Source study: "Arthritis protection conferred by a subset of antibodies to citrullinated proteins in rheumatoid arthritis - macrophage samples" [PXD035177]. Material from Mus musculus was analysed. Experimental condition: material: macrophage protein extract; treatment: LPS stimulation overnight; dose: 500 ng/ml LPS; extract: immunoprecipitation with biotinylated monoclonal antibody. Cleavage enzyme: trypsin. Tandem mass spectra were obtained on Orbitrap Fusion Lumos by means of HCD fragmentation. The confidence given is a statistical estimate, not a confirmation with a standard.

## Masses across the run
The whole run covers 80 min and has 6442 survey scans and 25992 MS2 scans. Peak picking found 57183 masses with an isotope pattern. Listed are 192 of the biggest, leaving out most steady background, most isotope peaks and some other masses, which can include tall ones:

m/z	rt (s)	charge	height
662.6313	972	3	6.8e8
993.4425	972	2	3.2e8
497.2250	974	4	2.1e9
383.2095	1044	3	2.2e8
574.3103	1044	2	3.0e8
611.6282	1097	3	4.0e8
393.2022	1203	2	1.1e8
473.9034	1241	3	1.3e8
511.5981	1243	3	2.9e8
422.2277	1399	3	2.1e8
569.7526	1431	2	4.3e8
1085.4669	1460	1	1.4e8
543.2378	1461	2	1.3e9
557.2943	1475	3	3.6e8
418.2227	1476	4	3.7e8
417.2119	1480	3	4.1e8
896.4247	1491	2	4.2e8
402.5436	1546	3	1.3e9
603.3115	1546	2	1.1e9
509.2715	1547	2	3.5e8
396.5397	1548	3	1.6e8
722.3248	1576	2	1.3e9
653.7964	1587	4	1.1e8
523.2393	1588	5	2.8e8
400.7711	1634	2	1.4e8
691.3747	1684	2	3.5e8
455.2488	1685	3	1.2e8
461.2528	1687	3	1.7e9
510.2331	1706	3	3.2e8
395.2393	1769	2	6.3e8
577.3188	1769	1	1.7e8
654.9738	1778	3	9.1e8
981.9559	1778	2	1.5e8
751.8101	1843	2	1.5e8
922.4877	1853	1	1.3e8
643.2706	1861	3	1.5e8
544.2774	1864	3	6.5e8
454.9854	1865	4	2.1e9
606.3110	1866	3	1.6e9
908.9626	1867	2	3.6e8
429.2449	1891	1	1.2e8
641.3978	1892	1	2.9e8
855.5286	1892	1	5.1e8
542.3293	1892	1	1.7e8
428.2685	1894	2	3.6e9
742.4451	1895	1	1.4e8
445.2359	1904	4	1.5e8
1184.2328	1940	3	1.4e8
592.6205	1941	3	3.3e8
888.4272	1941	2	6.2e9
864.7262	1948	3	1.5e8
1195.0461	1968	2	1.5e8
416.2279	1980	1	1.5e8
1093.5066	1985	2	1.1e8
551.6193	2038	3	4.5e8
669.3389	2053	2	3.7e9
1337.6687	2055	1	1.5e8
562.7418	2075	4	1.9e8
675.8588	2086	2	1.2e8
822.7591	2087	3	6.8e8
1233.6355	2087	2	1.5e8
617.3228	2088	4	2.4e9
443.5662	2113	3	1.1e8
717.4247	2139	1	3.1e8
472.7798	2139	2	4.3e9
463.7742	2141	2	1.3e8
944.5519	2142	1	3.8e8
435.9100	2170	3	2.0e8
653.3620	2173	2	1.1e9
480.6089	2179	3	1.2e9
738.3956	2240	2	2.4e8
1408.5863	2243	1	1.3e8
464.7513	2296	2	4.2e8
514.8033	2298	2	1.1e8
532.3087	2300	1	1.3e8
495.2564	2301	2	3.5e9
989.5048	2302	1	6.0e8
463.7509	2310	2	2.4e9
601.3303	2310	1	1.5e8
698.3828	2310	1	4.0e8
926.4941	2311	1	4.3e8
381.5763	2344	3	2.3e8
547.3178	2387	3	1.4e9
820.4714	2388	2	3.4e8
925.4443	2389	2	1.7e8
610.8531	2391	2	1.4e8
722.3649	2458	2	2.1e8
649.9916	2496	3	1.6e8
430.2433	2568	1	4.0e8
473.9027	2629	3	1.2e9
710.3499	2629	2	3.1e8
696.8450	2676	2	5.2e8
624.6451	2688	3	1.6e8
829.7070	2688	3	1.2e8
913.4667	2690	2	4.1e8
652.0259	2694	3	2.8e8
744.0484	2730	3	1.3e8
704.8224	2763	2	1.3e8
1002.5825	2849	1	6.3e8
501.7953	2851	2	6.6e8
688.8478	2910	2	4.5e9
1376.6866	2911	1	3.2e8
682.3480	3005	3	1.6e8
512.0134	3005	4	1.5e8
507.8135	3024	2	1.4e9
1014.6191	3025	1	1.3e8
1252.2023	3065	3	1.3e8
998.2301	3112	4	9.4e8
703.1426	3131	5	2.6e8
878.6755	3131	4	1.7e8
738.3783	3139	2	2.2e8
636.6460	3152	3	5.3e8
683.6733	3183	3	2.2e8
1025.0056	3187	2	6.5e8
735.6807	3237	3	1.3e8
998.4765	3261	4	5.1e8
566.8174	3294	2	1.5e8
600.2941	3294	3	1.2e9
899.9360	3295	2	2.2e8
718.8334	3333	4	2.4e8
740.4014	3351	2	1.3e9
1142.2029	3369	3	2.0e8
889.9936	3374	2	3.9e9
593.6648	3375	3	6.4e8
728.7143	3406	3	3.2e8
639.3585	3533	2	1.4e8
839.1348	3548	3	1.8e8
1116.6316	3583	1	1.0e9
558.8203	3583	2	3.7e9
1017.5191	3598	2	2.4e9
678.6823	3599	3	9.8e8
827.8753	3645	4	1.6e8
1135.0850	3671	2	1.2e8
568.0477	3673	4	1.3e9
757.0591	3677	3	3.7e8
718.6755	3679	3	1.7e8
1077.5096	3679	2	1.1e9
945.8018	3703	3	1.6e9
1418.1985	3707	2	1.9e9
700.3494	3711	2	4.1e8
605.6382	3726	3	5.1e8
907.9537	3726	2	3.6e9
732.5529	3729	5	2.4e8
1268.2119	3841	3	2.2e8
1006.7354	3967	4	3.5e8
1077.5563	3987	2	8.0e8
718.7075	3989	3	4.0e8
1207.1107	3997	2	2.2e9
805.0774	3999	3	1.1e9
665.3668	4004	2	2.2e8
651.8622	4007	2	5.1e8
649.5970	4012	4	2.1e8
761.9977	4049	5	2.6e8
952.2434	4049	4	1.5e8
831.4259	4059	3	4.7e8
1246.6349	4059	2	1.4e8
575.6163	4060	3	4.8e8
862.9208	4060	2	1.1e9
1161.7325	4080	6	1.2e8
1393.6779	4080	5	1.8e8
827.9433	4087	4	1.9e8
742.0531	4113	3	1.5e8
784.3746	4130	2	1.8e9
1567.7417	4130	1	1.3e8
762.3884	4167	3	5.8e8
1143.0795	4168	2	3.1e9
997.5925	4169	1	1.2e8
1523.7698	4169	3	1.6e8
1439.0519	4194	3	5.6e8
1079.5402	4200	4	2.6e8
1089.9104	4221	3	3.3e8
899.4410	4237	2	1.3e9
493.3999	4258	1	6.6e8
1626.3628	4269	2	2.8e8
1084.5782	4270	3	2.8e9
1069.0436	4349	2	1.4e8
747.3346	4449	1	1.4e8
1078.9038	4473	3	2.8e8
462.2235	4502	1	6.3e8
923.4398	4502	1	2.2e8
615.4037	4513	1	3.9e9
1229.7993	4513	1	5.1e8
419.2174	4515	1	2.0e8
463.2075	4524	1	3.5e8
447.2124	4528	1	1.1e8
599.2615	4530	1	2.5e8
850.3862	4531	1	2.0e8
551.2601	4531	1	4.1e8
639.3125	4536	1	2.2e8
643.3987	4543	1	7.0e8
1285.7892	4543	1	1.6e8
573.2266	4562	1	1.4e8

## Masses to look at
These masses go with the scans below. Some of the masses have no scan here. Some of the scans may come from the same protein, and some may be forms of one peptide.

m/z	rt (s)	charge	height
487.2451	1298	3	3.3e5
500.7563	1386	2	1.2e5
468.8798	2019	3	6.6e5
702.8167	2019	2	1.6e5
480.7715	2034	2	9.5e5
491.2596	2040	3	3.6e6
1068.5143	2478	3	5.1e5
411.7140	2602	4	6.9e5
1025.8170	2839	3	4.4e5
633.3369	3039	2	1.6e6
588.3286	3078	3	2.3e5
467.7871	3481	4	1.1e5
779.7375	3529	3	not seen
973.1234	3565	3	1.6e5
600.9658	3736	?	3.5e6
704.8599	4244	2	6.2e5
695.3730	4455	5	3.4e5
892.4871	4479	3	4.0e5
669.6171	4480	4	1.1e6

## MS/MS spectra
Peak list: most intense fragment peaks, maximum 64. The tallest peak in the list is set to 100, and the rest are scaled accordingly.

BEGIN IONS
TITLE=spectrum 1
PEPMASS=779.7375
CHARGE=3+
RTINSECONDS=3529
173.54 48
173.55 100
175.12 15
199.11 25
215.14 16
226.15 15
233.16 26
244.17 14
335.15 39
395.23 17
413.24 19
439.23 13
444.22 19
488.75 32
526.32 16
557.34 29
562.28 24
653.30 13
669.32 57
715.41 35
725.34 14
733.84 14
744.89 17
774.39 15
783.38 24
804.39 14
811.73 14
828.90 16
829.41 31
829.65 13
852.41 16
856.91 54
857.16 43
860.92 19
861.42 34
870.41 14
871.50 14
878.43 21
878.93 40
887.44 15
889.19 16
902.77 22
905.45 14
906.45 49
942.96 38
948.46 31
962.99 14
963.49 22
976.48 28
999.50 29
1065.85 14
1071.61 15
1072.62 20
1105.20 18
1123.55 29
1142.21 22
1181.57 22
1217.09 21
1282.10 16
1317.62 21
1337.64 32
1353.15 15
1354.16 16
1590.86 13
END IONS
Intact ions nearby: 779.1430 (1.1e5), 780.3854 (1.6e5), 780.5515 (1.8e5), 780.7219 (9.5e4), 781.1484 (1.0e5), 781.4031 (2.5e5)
Hits: {"TPTLIVFVEPQGGHQGILDC[Carbamidomethyl]R": "99%"}
Fragment ions: 175.12 (y1 +R) | 335.15 (y2 +C[Carbamidomethyl]) | 861.42 (y7) | 1337.64 (y12) | 669.32 (y12^2) | 733.84 (y13^2 +E) | 783.38 (y14^2 +V) | 856.91 (y15^2 +F) | 906.45 (y16^2 +V) | 962.99 (y17^2 +I) | 199.11 (b2 +TP) | 413.24 (b4 +TL) | 526.32 (b5 +I) | 725.34 (y13-17^2) | 395.23 (b4-18) | 963.49 (y17^2 isotope)

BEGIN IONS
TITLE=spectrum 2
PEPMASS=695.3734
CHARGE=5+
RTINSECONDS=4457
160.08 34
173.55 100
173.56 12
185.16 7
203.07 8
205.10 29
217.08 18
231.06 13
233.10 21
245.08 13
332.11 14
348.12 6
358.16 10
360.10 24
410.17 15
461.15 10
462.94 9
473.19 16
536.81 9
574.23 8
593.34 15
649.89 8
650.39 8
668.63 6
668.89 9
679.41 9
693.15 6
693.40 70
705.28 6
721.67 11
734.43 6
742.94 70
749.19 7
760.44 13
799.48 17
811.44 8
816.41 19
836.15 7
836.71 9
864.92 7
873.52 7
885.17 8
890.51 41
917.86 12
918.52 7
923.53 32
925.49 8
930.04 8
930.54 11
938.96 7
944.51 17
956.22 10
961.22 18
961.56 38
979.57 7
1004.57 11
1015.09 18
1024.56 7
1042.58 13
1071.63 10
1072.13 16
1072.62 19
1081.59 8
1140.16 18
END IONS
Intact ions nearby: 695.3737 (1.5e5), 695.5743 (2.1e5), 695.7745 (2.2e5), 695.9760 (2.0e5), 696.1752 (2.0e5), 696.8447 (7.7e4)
Hits: {"MTDDELVYNIHLAVNFLVSLLKKNWQNVR": "99%"}
Fragment ions: 816.41 (y6) | 944.51 (y7 +K) | 536.81 (y8^2 +K) | 593.34 (y9^2 +L) | 649.89 (y10^2 +L) | 693.40 (y11^2 +S) | 742.94 (y12^2 +V) | 799.48 (y13^2 +L) | 930.04 (y15^2 +NF) | 979.57 (y16^2 +V) | 1015.09 (y17^2 +A) | 1071.63 (y18^2 +L) | 1140.16 (y19^2 +H) | 760.44 (y19^3) | 836.15 (y21^3 +NI) | 890.51 (y22^3 +Y) | 923.53 (y23^3 +V) | 961.22 (y24^3 +L) | 1042.58 (y26^3 +DE) | 233.10 (b2 +MT) | 348.12 (b3 +D) | 705.28 (b6 +DEL) | 864.92 (b15^2) | 734.43 (y12-17^2) | 205.10 (a2) | 203.07 (internal DD-28) | 217.08 (internal TD) | 231.06 (internal DD) | 245.08 (internal DE) | 332.11 (internal TDD) | 358.16 (internal DEL) | 360.10 (internal DDE) | 461.15 (internal TDDE) | 473.19 (internal DDEL) | 650.39 (y10^2 isotope) | 930.54 (y15^2 isotope) | 961.56 (y24^3 isotope) | 1072.13 (y18^2 isotope)

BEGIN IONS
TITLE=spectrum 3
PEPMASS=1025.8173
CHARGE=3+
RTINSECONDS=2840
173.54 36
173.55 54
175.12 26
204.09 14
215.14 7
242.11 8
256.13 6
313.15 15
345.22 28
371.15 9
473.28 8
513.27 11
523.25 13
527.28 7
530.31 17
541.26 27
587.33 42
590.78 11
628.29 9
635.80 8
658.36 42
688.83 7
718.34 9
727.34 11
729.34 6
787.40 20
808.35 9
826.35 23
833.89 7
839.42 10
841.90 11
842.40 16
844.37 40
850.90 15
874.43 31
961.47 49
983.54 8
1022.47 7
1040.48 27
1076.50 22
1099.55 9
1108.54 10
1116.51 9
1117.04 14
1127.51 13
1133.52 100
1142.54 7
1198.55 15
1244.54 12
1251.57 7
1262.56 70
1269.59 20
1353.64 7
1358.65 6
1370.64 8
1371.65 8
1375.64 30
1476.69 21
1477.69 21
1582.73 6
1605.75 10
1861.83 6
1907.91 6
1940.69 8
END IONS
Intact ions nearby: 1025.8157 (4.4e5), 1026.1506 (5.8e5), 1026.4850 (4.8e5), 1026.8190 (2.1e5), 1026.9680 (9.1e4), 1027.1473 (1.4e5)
Hits: {"GPSEGISSEPVSAATTQTLEGDSSEAGGQGIR": "99%"}
Fragment ions: 175.12 (y1 +R) | 345.22 (y3 +GI) | 473.28 (y4 +Q) | 530.31 (y5 +G) | 587.33 (y6 +G) | 658.36 (y7 +A) | 787.40 (y8 +E) | 874.43 (y9 +S) | 961.47 (y10 +S) | 1076.50 (y11 +D) | 1133.52 (y12 +G) | 1262.56 (y13 +E) | 1375.64 (y14 +L) | 1476.69 (y15 +T) | 242.11 (b3 +GPS) | 371.15 (b4 +E) | 541.26 (b6 +GI) | 628.29 (b7 +S) | 844.37 (b9 +SE) | 1040.48 (b11 +PV) | 1127.51 (b12 +S) | 1198.55 (b13 +A) | 1269.59 (b14 +A) | 1370.64 (b15 +T) | 1244.54 (y13-18) | 523.25 (b6-18) | 826.35 (b9-18) | 1582.73 (b17-17) | 513.27 (a6) | 215.14 (internal TL) | 527.28 (internal PVSAAT) | 1371.65 (b15 isotope) | 1477.69 (y15 isotope)

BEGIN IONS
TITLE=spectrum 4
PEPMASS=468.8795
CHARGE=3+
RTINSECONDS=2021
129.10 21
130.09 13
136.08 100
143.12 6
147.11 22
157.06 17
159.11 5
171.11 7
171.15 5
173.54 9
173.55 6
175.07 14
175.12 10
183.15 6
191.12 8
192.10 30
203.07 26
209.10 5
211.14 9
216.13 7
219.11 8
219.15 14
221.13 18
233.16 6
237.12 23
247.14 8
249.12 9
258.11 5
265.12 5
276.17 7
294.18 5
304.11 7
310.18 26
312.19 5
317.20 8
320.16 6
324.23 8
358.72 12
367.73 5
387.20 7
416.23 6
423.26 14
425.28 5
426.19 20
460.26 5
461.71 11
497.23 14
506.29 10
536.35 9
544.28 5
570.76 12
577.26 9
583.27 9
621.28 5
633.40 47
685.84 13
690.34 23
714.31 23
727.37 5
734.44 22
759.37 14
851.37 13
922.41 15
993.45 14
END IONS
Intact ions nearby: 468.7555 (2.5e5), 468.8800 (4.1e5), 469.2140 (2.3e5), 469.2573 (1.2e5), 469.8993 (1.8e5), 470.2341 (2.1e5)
Hits: {"YTFAAHMDGTYK": "99%"}
Fragment ions: 147.11 (y1 +K) | 310.18 (y2 +Y) | 583.27 (y5 +DGT) | 714.31 (y6 +M) | 851.37 (y7 +H) | 426.19 (y7^2) | 922.41 (y8 +A) | 461.71 (y8^2) | 993.45 (y9 +A) | 497.23 (y9^2) | 570.76 (y10^2 +F) | 621.28 (y11^2 +T) | 265.12 (b2 +YT) | 129.10 (y1-18) | 130.09 (y1-17) | 237.12 (a2) | 320.16 (internal TFA) | 136.08 (imm(Y))

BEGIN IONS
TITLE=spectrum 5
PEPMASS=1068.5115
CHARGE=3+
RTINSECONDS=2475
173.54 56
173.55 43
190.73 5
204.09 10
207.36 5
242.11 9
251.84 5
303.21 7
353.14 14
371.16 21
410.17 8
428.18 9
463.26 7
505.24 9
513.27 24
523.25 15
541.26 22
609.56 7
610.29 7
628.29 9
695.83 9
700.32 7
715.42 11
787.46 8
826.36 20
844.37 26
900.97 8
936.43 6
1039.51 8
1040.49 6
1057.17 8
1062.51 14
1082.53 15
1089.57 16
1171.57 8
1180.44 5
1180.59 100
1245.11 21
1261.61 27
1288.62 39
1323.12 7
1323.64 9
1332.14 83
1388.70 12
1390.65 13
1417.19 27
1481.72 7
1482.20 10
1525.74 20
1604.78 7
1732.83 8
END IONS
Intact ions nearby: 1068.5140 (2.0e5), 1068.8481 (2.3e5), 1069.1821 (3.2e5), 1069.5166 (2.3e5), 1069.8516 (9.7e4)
Against scan 3, this peptide measures about 128.08 Da heavier. Shared peaks include scan 3's b3, b4, b6, b7, b9 and b11. Shifted by that mass: scan 3's y6 to 715.42 (y7 here), y10 to 1089.57 (y11 here), y12 to 1261.61 (y13 here), y13 to 1390.65 (y14 here), y15 to 1604.78 (y16 here).
Hits: {"GPSEGISSEPVSAATTQTLEGDSSEAGGQGIRK": "90%"}
Fragment ions: 303.21 (y2 +RK) | 715.42 (y7) | 1089.57 (y11) | 1261.61 (y13 +GD) | 1390.65 (y14 +E) | 695.83 (y14^2) | 1604.78 (y16 +TL) | 1732.83 (y17 +Q) | 1082.53 (y22^2) | 1180.59 (y24^2 +PV) | 1245.11 (y25^2 +E) | 1288.62 (y26^2 +S) | 1332.14 (y27^2 +S) | 1388.70 (y28^2 +I) | 1417.19 (y29^2 +G) | 1481.72 (y30^2 +E) | 242.11 (b3 +GPS) | 371.16 (b4 +E) | 428.18 (b5 +G) | 541.26 (b6 +I) | 628.29 (b7 +S) | 844.37 (b9 +SE) | 1040.49 (b11 +PV) | 1171.57 (y24-18^2) | 1323.12 (y27-18^2) | 1323.64 (y27-17^2) | 353.14 (b4-18) | 410.17 (b5-18) | 523.25 (b6-18) | 610.29 (b7-18) | 826.36 (b9-18) | 513.27 (a6) | 1062.51 (precursor-18^3)

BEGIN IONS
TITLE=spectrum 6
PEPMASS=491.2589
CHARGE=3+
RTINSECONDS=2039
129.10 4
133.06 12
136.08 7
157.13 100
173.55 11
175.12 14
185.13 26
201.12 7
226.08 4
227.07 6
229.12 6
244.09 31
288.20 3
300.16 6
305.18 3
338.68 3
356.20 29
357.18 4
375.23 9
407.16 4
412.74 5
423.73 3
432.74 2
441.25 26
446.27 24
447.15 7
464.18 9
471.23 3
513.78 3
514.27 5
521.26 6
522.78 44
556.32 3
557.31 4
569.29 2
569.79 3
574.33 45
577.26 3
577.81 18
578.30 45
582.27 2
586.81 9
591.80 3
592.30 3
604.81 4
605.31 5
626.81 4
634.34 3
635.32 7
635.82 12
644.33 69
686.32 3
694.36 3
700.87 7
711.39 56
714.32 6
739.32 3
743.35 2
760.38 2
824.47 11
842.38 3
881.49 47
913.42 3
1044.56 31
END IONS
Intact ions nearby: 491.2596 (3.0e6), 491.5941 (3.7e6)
Hits: {"ALDQYGLHQASIR": "99%"}
Fragment ions: 175.12 (y1 +R) | 288.20 (y2 +I) | 375.23 (y3 +S) | 446.27 (y4 +A) | 574.33 (y5 +Q) | 711.39 (y6 +H) | 356.20 (y6^2) | 824.47 (y7 +L) | 412.74 (y7^2) | 881.49 (y8 +G) | 441.25 (y8^2) | 1044.56 (y9 +Y) | 522.78 (y9^2) | 586.81 (y10^2 +Q) | 644.33 (y11^2 +D) | 700.87 (y12^2 +L) | 185.13 (b2 +AL) | 300.16 (b3 +D) | 556.32 (y5-18) | 557.31 (y5-17) | 694.36 (y6-17) | 432.74 (y8-17^2) | 513.78 (y9-18^2) | 514.27 (y9-17^2) | 577.81 (y10-18^2) | 578.30 (y10-17^2) | 635.32 (y11-18^2) | 635.82 (y11-17^2) | 157.13 (a2) | 201.12 (internal SI) | 229.12 (internal LD) | 244.09 (internal DQ) | 357.18 (internal LDQ) | 407.16 (internal DQY) | 464.18 (internal DQYG) | 471.23 (internal YGLH) | 136.08 (imm(Y))

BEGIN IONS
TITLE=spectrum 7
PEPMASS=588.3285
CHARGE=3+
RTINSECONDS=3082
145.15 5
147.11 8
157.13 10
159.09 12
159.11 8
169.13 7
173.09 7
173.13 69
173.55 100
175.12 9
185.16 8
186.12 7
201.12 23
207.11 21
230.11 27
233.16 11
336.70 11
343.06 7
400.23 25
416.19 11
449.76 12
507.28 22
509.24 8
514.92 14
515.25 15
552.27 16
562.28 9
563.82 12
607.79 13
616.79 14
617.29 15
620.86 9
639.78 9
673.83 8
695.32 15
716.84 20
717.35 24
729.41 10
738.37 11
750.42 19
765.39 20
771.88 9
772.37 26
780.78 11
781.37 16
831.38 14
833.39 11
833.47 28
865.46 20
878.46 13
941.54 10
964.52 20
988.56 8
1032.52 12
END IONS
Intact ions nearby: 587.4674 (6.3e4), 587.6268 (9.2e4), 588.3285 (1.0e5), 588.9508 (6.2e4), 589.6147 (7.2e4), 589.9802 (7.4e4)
Hits: {"RRGSGSVVVDLLYWR": "90%"}
Fragment ions: 175.12 (y1 +R) | 750.42 (y5) | 865.46 (y6 +D) | 964.52 (y7 +V) | 400.23 (b8^2) | 449.76 (b9^2 +V) | 507.28 (b10^2 +D) | 563.82 (b11^2 +L) | 159.09 (imm(W))

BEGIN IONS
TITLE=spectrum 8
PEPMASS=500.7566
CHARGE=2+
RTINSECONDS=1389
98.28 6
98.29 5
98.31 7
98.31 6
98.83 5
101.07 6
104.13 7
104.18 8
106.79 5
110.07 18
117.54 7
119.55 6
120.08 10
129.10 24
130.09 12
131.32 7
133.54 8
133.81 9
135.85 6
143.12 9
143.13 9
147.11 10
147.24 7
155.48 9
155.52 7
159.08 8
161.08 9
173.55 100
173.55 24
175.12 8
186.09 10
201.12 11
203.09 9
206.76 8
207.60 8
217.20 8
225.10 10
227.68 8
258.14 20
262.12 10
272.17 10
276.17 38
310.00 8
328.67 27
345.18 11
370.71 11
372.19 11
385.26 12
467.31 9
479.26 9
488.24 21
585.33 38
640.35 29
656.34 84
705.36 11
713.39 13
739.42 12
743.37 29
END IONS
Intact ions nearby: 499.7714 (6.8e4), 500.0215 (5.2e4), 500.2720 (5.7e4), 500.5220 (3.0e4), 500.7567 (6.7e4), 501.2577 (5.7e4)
Hits: {"SGLSPAPDTR": "99%"}
Fragment ions: 175.12 (y1 +R) | 276.17 (y2 +T) | 488.24 (y4 +PD) | 656.34 (y6 +PA) | 328.67 (y6^2) | 743.37 (y7 +S) | 372.19 (y7^2) | 258.14 (b3 +SGL) | 345.18 (b4 +S)

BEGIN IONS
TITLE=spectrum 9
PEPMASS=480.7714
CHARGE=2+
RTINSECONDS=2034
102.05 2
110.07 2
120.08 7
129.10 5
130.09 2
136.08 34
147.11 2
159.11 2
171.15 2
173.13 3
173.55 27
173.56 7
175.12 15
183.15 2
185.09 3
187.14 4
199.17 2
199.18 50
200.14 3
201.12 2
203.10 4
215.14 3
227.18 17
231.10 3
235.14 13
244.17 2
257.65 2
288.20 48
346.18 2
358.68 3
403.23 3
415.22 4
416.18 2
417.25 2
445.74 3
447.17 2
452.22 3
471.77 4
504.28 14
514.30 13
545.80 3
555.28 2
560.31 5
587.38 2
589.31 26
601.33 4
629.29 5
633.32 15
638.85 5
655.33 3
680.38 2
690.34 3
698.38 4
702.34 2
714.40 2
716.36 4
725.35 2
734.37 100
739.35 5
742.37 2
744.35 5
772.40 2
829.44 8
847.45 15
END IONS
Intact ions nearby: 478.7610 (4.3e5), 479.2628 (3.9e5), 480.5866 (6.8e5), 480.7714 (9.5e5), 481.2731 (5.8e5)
Hits: {"LLTETDIR": "99%"}
Fragment ions: 175.12 (y1 +R) | 288.20 (y2 +I) | 403.23 (y3 +D) | 504.28 (y4 +T) | 633.32 (y5 +E) | 734.37 (y6 +T) | 847.45 (y7 +L) | 227.18 (b2 +LL) | 716.36 (y6-18) | 358.68 (y6-18^2) | 829.44 (y7-18) | 415.22 (y7-18^2) | 655.33 (b6-18) | 199.18 (a2) | 471.77 (precursor-18^2) | 187.14 (internal LT-28) | 203.10 (internal TE-28) | 215.14 (internal LT) | 231.10 (internal TE) | 447.17 (internal TETD) | 102.05 (imm(E))

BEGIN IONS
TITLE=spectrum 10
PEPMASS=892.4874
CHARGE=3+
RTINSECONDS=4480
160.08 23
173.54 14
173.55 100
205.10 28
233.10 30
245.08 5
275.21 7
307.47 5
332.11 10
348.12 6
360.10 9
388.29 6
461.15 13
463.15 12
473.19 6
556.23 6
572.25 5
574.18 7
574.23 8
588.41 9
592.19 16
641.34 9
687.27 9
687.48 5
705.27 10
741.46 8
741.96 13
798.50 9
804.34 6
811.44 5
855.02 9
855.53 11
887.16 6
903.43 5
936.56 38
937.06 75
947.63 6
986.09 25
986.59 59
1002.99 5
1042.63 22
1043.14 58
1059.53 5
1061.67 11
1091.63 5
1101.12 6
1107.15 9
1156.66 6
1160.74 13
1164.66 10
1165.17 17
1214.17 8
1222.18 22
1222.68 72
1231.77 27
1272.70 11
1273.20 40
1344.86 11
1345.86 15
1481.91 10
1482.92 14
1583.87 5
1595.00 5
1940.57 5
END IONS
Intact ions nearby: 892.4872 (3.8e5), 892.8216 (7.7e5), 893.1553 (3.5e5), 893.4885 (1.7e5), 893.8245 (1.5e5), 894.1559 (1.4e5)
Against scan 2, the neutral mass is about 797.39 Da lighter. Recurring here: scan 2's b2, b3 and b6. Moved by the same mass, divided by the ion's charge: scan 2's y19^2 to 741.46 (y13^2 here).
Hits: {"MTDDELVYNIHLAVNFLVSLLKK": "99%"}
Fragment ions: 275.21 (y2 +KK) | 388.29 (y3 +L) | 588.41 (y5 +SL) | 687.48 (y6 +V) | 947.63 (y8 +FL) | 1061.67 (y9 +N) | 1160.74 (y10 +V) | 1231.77 (y11 +A) | 1344.86 (y12 +L) | 1481.91 (y13 +H) | 741.46 (y13^2) | 1595.00 (y14 +I) | 855.02 (y15^2 +N) | 936.56 (y16^2 +Y) | 986.09 (y17^2 +V) | 1042.63 (y18^2 +L) | 1107.15 (y19^2 +E) | 1222.18 (y21^2 +DD) | 1272.70 (y22^2 +T) | 233.10 (b2 +MT) | 348.12 (b3 +D) | 463.15 (b4 +D) | 592.19 (b5 +E) | 705.27 (b6 +L) | 804.34 (b7 +V) | 574.18 (b5-18) | 687.27 (b6-18) | 205.10 (a2) | 332.11 (internal TDD) | 360.10 (internal DDE) | 461.15 (internal TDDE) | 473.19 (internal DDEL) | 741.96 (y13^2 isotope) | 855.53 (y15^2 isotope) | 937.06 (y16^2 isotope) | 1345.86 (y12 isotope) | 1482.92 (y13 isotope)

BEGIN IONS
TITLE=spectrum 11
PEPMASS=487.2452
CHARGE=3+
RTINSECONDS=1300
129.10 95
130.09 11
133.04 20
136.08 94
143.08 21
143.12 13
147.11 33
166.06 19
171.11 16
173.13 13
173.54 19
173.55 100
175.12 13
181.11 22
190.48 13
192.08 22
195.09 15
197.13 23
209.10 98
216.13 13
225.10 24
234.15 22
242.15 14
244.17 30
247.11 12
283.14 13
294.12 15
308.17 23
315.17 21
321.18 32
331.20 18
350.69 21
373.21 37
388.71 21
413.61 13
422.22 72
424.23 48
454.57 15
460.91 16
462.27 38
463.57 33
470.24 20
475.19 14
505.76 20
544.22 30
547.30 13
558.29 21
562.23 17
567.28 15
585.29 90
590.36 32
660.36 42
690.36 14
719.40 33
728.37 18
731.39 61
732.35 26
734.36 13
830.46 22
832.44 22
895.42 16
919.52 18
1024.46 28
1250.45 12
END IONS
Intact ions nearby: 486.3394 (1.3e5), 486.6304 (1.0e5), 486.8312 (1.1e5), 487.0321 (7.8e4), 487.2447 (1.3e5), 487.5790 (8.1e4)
Hits: {"AHVKEYFYTSSK": "99%"}
Fragment ions: 147.11 (y1 +K) | 234.15 (y2 +S) | 321.18 (y3 +S) | 422.22 (y4 +T) | 585.29 (y5 +Y) | 732.35 (y6 +F) | 895.42 (y7 +Y) | 1024.46 (y8 +E) | 463.57 (y11^3 +HVK) | 209.10 (b2 +AH) | 308.17 (b3 +V) | 728.37 (b6 +KEY) | 129.10 (y1-18) | 130.09 (y1-17) | 216.13 (y2-18) | 567.28 (y5-18) | 547.30 (b5-18) | 181.11 (a2) | 136.08 (imm(Y))

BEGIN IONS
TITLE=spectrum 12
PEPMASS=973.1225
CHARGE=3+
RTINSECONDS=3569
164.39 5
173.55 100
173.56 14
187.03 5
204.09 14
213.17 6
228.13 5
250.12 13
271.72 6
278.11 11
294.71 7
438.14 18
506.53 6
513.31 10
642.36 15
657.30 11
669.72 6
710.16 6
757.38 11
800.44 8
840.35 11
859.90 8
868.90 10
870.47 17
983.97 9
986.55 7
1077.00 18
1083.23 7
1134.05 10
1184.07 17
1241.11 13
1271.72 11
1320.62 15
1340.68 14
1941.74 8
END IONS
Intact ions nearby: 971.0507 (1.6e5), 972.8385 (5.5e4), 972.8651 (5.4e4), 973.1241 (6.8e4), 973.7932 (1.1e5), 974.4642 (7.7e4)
Hits: {"NYC[Carbamidomethyl]LTLWC[Carbamidomethyl]EHTVGDQGLIDEPIQR": "90%"}
Fragment ions: 513.31 (y4) | 642.36 (y5 +E) | 757.38 (y6 +D) | 870.47 (y7 +I) | 1340.68 (y12) | 983.97 (y17^2) | 1077.00 (y18^2 +W) | 1184.07 (y20^2 +TL) | 1320.62 (y22^2 +C[Carbamidomethyl]L) | 278.11 (b2 +NY) | 438.14 (b3 +C[Carbamidomethyl]) | 250.12 (a2)

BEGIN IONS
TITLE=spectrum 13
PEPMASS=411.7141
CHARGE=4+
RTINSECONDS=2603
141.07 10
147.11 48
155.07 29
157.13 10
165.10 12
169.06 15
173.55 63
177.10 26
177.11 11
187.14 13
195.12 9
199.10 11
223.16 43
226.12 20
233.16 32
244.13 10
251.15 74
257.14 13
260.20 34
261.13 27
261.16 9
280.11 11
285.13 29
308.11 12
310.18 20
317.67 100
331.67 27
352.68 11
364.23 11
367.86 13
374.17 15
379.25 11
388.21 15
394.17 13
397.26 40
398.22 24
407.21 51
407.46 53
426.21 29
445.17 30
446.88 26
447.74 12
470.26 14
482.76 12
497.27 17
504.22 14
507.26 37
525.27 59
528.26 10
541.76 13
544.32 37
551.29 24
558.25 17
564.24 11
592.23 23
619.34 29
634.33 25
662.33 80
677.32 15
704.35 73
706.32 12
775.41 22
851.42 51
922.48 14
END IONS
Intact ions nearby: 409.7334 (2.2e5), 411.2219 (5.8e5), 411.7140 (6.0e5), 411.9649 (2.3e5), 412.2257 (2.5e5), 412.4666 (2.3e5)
Hits: {"EGDKLHLFC[Carbamidomethyl]FHLK": "99%"}
Fragment ions: 147.11 (y1 +K) | 260.20 (y2 +L) | 397.26 (y3 +H) | 544.32 (y4 +F) | 704.35 (y5 +C[Carbamidomethyl]) | 352.68 (y5^2) | 851.42 (y6 +F) | 426.21 (y6^2) | 482.76 (y7^2 +L) | 551.29 (y8^2 +H) | 367.86 (y8^3) | 379.25 (y3-18) | 169.06 (b2-18) | 525.27 (b5-18) | 662.33 (b6-18) | 331.67 (b6-18^2) | 775.41 (b7-18) | 388.21 (b7-18^2) | 922.48 (b8-18) | 541.76 (b9-18^2) | 407.21 (precursor-18^4) | 223.16 (internal LH-28) | 233.16 (internal LF-28) | 244.13 (internal DK) | 251.15 (internal LH) | 257.14 (internal FH-28) | 261.16 (internal LF) | 280.11 (internal FC[Carbamidomethyl]-28) | 285.13 (internal FH) | 308.11 (internal FC[Carbamidomethyl]) | 364.23 (internal LHL) | 398.22 (internal HLF) | 445.17 (internal C[Carbamidomethyl]FH) | 558.25 (internal HLFC[Carbamidomethyl]) | 592.23 (internal FC[Carbamidomethyl]FH) | 407.46 (precursor-18^4 isotope)

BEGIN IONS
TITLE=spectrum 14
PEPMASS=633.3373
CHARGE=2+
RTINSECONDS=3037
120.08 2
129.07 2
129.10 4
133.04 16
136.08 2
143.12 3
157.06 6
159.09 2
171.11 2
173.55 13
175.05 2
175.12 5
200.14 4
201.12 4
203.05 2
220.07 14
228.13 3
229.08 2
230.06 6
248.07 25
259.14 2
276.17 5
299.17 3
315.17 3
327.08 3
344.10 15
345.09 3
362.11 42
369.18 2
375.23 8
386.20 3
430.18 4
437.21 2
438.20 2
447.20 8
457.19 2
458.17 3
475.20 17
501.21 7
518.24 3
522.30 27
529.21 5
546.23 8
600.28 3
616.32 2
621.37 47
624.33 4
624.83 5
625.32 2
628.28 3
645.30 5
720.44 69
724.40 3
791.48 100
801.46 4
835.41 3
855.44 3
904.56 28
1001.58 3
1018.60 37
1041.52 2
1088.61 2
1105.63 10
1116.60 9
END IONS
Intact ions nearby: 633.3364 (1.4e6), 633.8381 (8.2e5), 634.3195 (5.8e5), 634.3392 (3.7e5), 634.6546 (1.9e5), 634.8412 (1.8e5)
Hits: {"C[Carbamidomethyl]SNLAVVFVTR": "99%"}
Fragment ions: 175.12 (y1 +R) | 276.17 (y2 +T) | 375.23 (y3 +V) | 522.30 (y4 +F) | 621.37 (y5 +V) | 720.44 (y6 +V) | 791.48 (y7 +A) | 904.56 (y8 +L) | 1018.60 (y9 +N) | 1105.63 (y10 +S) | 248.07 (b2 +C[Carbamidomethyl]S) | 362.11 (b3 +N) | 475.20 (b4 +L) | 546.23 (b5 +A) | 645.30 (b6 +V) | 259.14 (y2-17) | 1001.58 (y9-17) | 1088.61 (y10-17) | 230.06 (b2-18) | 344.10 (b3-18) | 345.09 (b3-17) | 457.19 (b4-18) | 458.17 (b4-17) | 529.21 (b5-17) | 628.28 (b6-17) | 133.04 (a1) | 220.07 (a2) | 447.20 (a4) | 518.24 (a5) | 624.33 (precursor-18^2) | 624.83 (precursor-17^2) | 143.12 (internal AV-28) | 171.11 (internal AV) | 200.14 (internal NL-28) | 201.12 (internal VT) | 228.13 (internal NL) | 299.17 (internal NLA) | 315.17 (internal SNL) | 386.20 (internal SNLA) | 120.08 (imm(F))

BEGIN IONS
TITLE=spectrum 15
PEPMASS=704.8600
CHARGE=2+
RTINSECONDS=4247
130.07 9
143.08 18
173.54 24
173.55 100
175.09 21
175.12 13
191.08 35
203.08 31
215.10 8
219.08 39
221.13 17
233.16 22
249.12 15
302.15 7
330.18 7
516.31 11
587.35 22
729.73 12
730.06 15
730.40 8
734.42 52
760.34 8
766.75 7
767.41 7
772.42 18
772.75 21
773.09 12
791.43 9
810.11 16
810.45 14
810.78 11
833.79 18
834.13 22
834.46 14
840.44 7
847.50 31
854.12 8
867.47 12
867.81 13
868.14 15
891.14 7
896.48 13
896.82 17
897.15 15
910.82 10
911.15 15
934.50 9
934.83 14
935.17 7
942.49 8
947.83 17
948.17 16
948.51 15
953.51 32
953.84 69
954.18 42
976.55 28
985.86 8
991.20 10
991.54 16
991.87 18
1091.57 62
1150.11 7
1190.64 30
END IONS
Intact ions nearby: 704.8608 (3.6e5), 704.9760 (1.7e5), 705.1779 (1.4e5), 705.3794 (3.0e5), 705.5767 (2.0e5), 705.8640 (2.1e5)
Hits: {"SMVDELFAEIVR": "99%"}
Fragment ions: 175.12 (y1 +R) | 516.31 (y4 +EIV) | 587.35 (y5 +A) | 734.42 (y6 +F) | 847.50 (y7 +L) | 976.55 (y8 +E) | 1091.57 (y9 +D) | 1190.64 (y10 +V) | 219.08 (b2 +SM) | 191.08 (a2)

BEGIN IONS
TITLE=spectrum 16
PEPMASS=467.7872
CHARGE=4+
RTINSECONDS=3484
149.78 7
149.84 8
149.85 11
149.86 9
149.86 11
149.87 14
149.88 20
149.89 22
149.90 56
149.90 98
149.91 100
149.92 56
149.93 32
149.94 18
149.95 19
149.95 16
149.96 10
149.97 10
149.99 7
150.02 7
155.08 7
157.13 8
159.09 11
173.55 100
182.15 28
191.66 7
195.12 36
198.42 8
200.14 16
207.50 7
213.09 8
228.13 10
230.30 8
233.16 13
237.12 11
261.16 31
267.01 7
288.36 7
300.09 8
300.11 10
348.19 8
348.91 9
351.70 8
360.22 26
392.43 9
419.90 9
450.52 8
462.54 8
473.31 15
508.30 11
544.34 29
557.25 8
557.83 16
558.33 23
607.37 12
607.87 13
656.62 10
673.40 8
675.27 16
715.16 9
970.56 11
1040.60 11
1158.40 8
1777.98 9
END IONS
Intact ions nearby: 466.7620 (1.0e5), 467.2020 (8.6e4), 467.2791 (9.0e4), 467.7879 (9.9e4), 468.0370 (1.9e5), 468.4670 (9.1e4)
Hits: {"NLKWLGFRVPLAIVNK": "99%"}
Fragment ions: 261.16 (y2 +NK) | 360.22 (y3 +V) | 473.31 (y4 +I) | 544.34 (y5 +A) | 607.37 (y11^2) | 228.13 (b2 +NL) | 508.30 (b8^2) | 557.83 (b9^2 +V) | 200.14 (a2) | 159.09 (imm(W)) | 607.87 (y11^2 isotope)

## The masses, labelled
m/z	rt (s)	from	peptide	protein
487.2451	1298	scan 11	AHVKEYFYTSSK	Ccl5
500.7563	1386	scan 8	SGLSPAPDTR	Siglec1
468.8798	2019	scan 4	YTFAAHMDGTYK	Tmed2
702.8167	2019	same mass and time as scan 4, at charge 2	YTFAAHMDGTYK	Tmed2
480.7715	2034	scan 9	LLTETDIR	Siglec1
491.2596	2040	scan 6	ALDQYGLHQASIR	Gpr84
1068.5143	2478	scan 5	GPSEGISSEPVSAATTQTLEGDSSEAGGQGIRK	Gpr84
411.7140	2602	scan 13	EGDKLHLFC[Carbamidomethyl]FHLK	Ifi204 (or a close relative)
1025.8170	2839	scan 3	GPSEGISSEPVSAATTQTLEGDSSEAGGQGIR	Gpr84
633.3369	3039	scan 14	C[Carbamidomethyl]SNLAVVFVTR	Ccl5
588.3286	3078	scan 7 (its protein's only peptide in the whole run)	RRGSGSVVVDLLYWR	Rtn4 (rests on one peptide)
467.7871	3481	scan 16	NLKWLGFRVPLAIVNK	Dync1h1
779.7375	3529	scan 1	TPTLIVFVEPQGGHQGILDC[Carbamidomethyl]R	Siglec1
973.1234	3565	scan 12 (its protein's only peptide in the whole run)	NYC[Carbamidomethyl]LTLWC[Carbamidomethyl]EHTVGDQGLIDEPIQR	Ncf2 (rests on one peptide)
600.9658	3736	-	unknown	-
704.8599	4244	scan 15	SMVDELFAEIVR	Rap2c
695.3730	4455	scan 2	MTDDELVYNIHLAVNFLVSLLKKNWQNVR	Rpl10a
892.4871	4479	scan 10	MTDDELVYNIHLAVNFLVSLLKK	Rpl10a
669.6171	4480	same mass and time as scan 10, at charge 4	MTDDELVYNIHLAVNFLVSLLKK	Rpl10a

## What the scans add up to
- Scans 1, 8 and 9: 3 peptides of Sialoadhesin (Siglec1, Q62230). These scans cover residues 534-543, 1437-1444 and 1533-1553 of its 1695 residues.
- Scans 2 and 10: 2 peptides of Large ribosomal subunit protein uL1 (Rpl10a, P53026). These scans cover residues 174-202 of its 217 residues.
- Scans 3, 5 and 6: 3 peptides of G-protein coupled receptor 84 (Gpr84, Q8CIM5). These scans cover residues 211-223 and 249-281 of its 396 residues.
- Scans 11 and 14: 2 peptides of C-C motif chemokine 5 (Ccl5, P30882). These scans cover residues 45-67 of its 91 residues.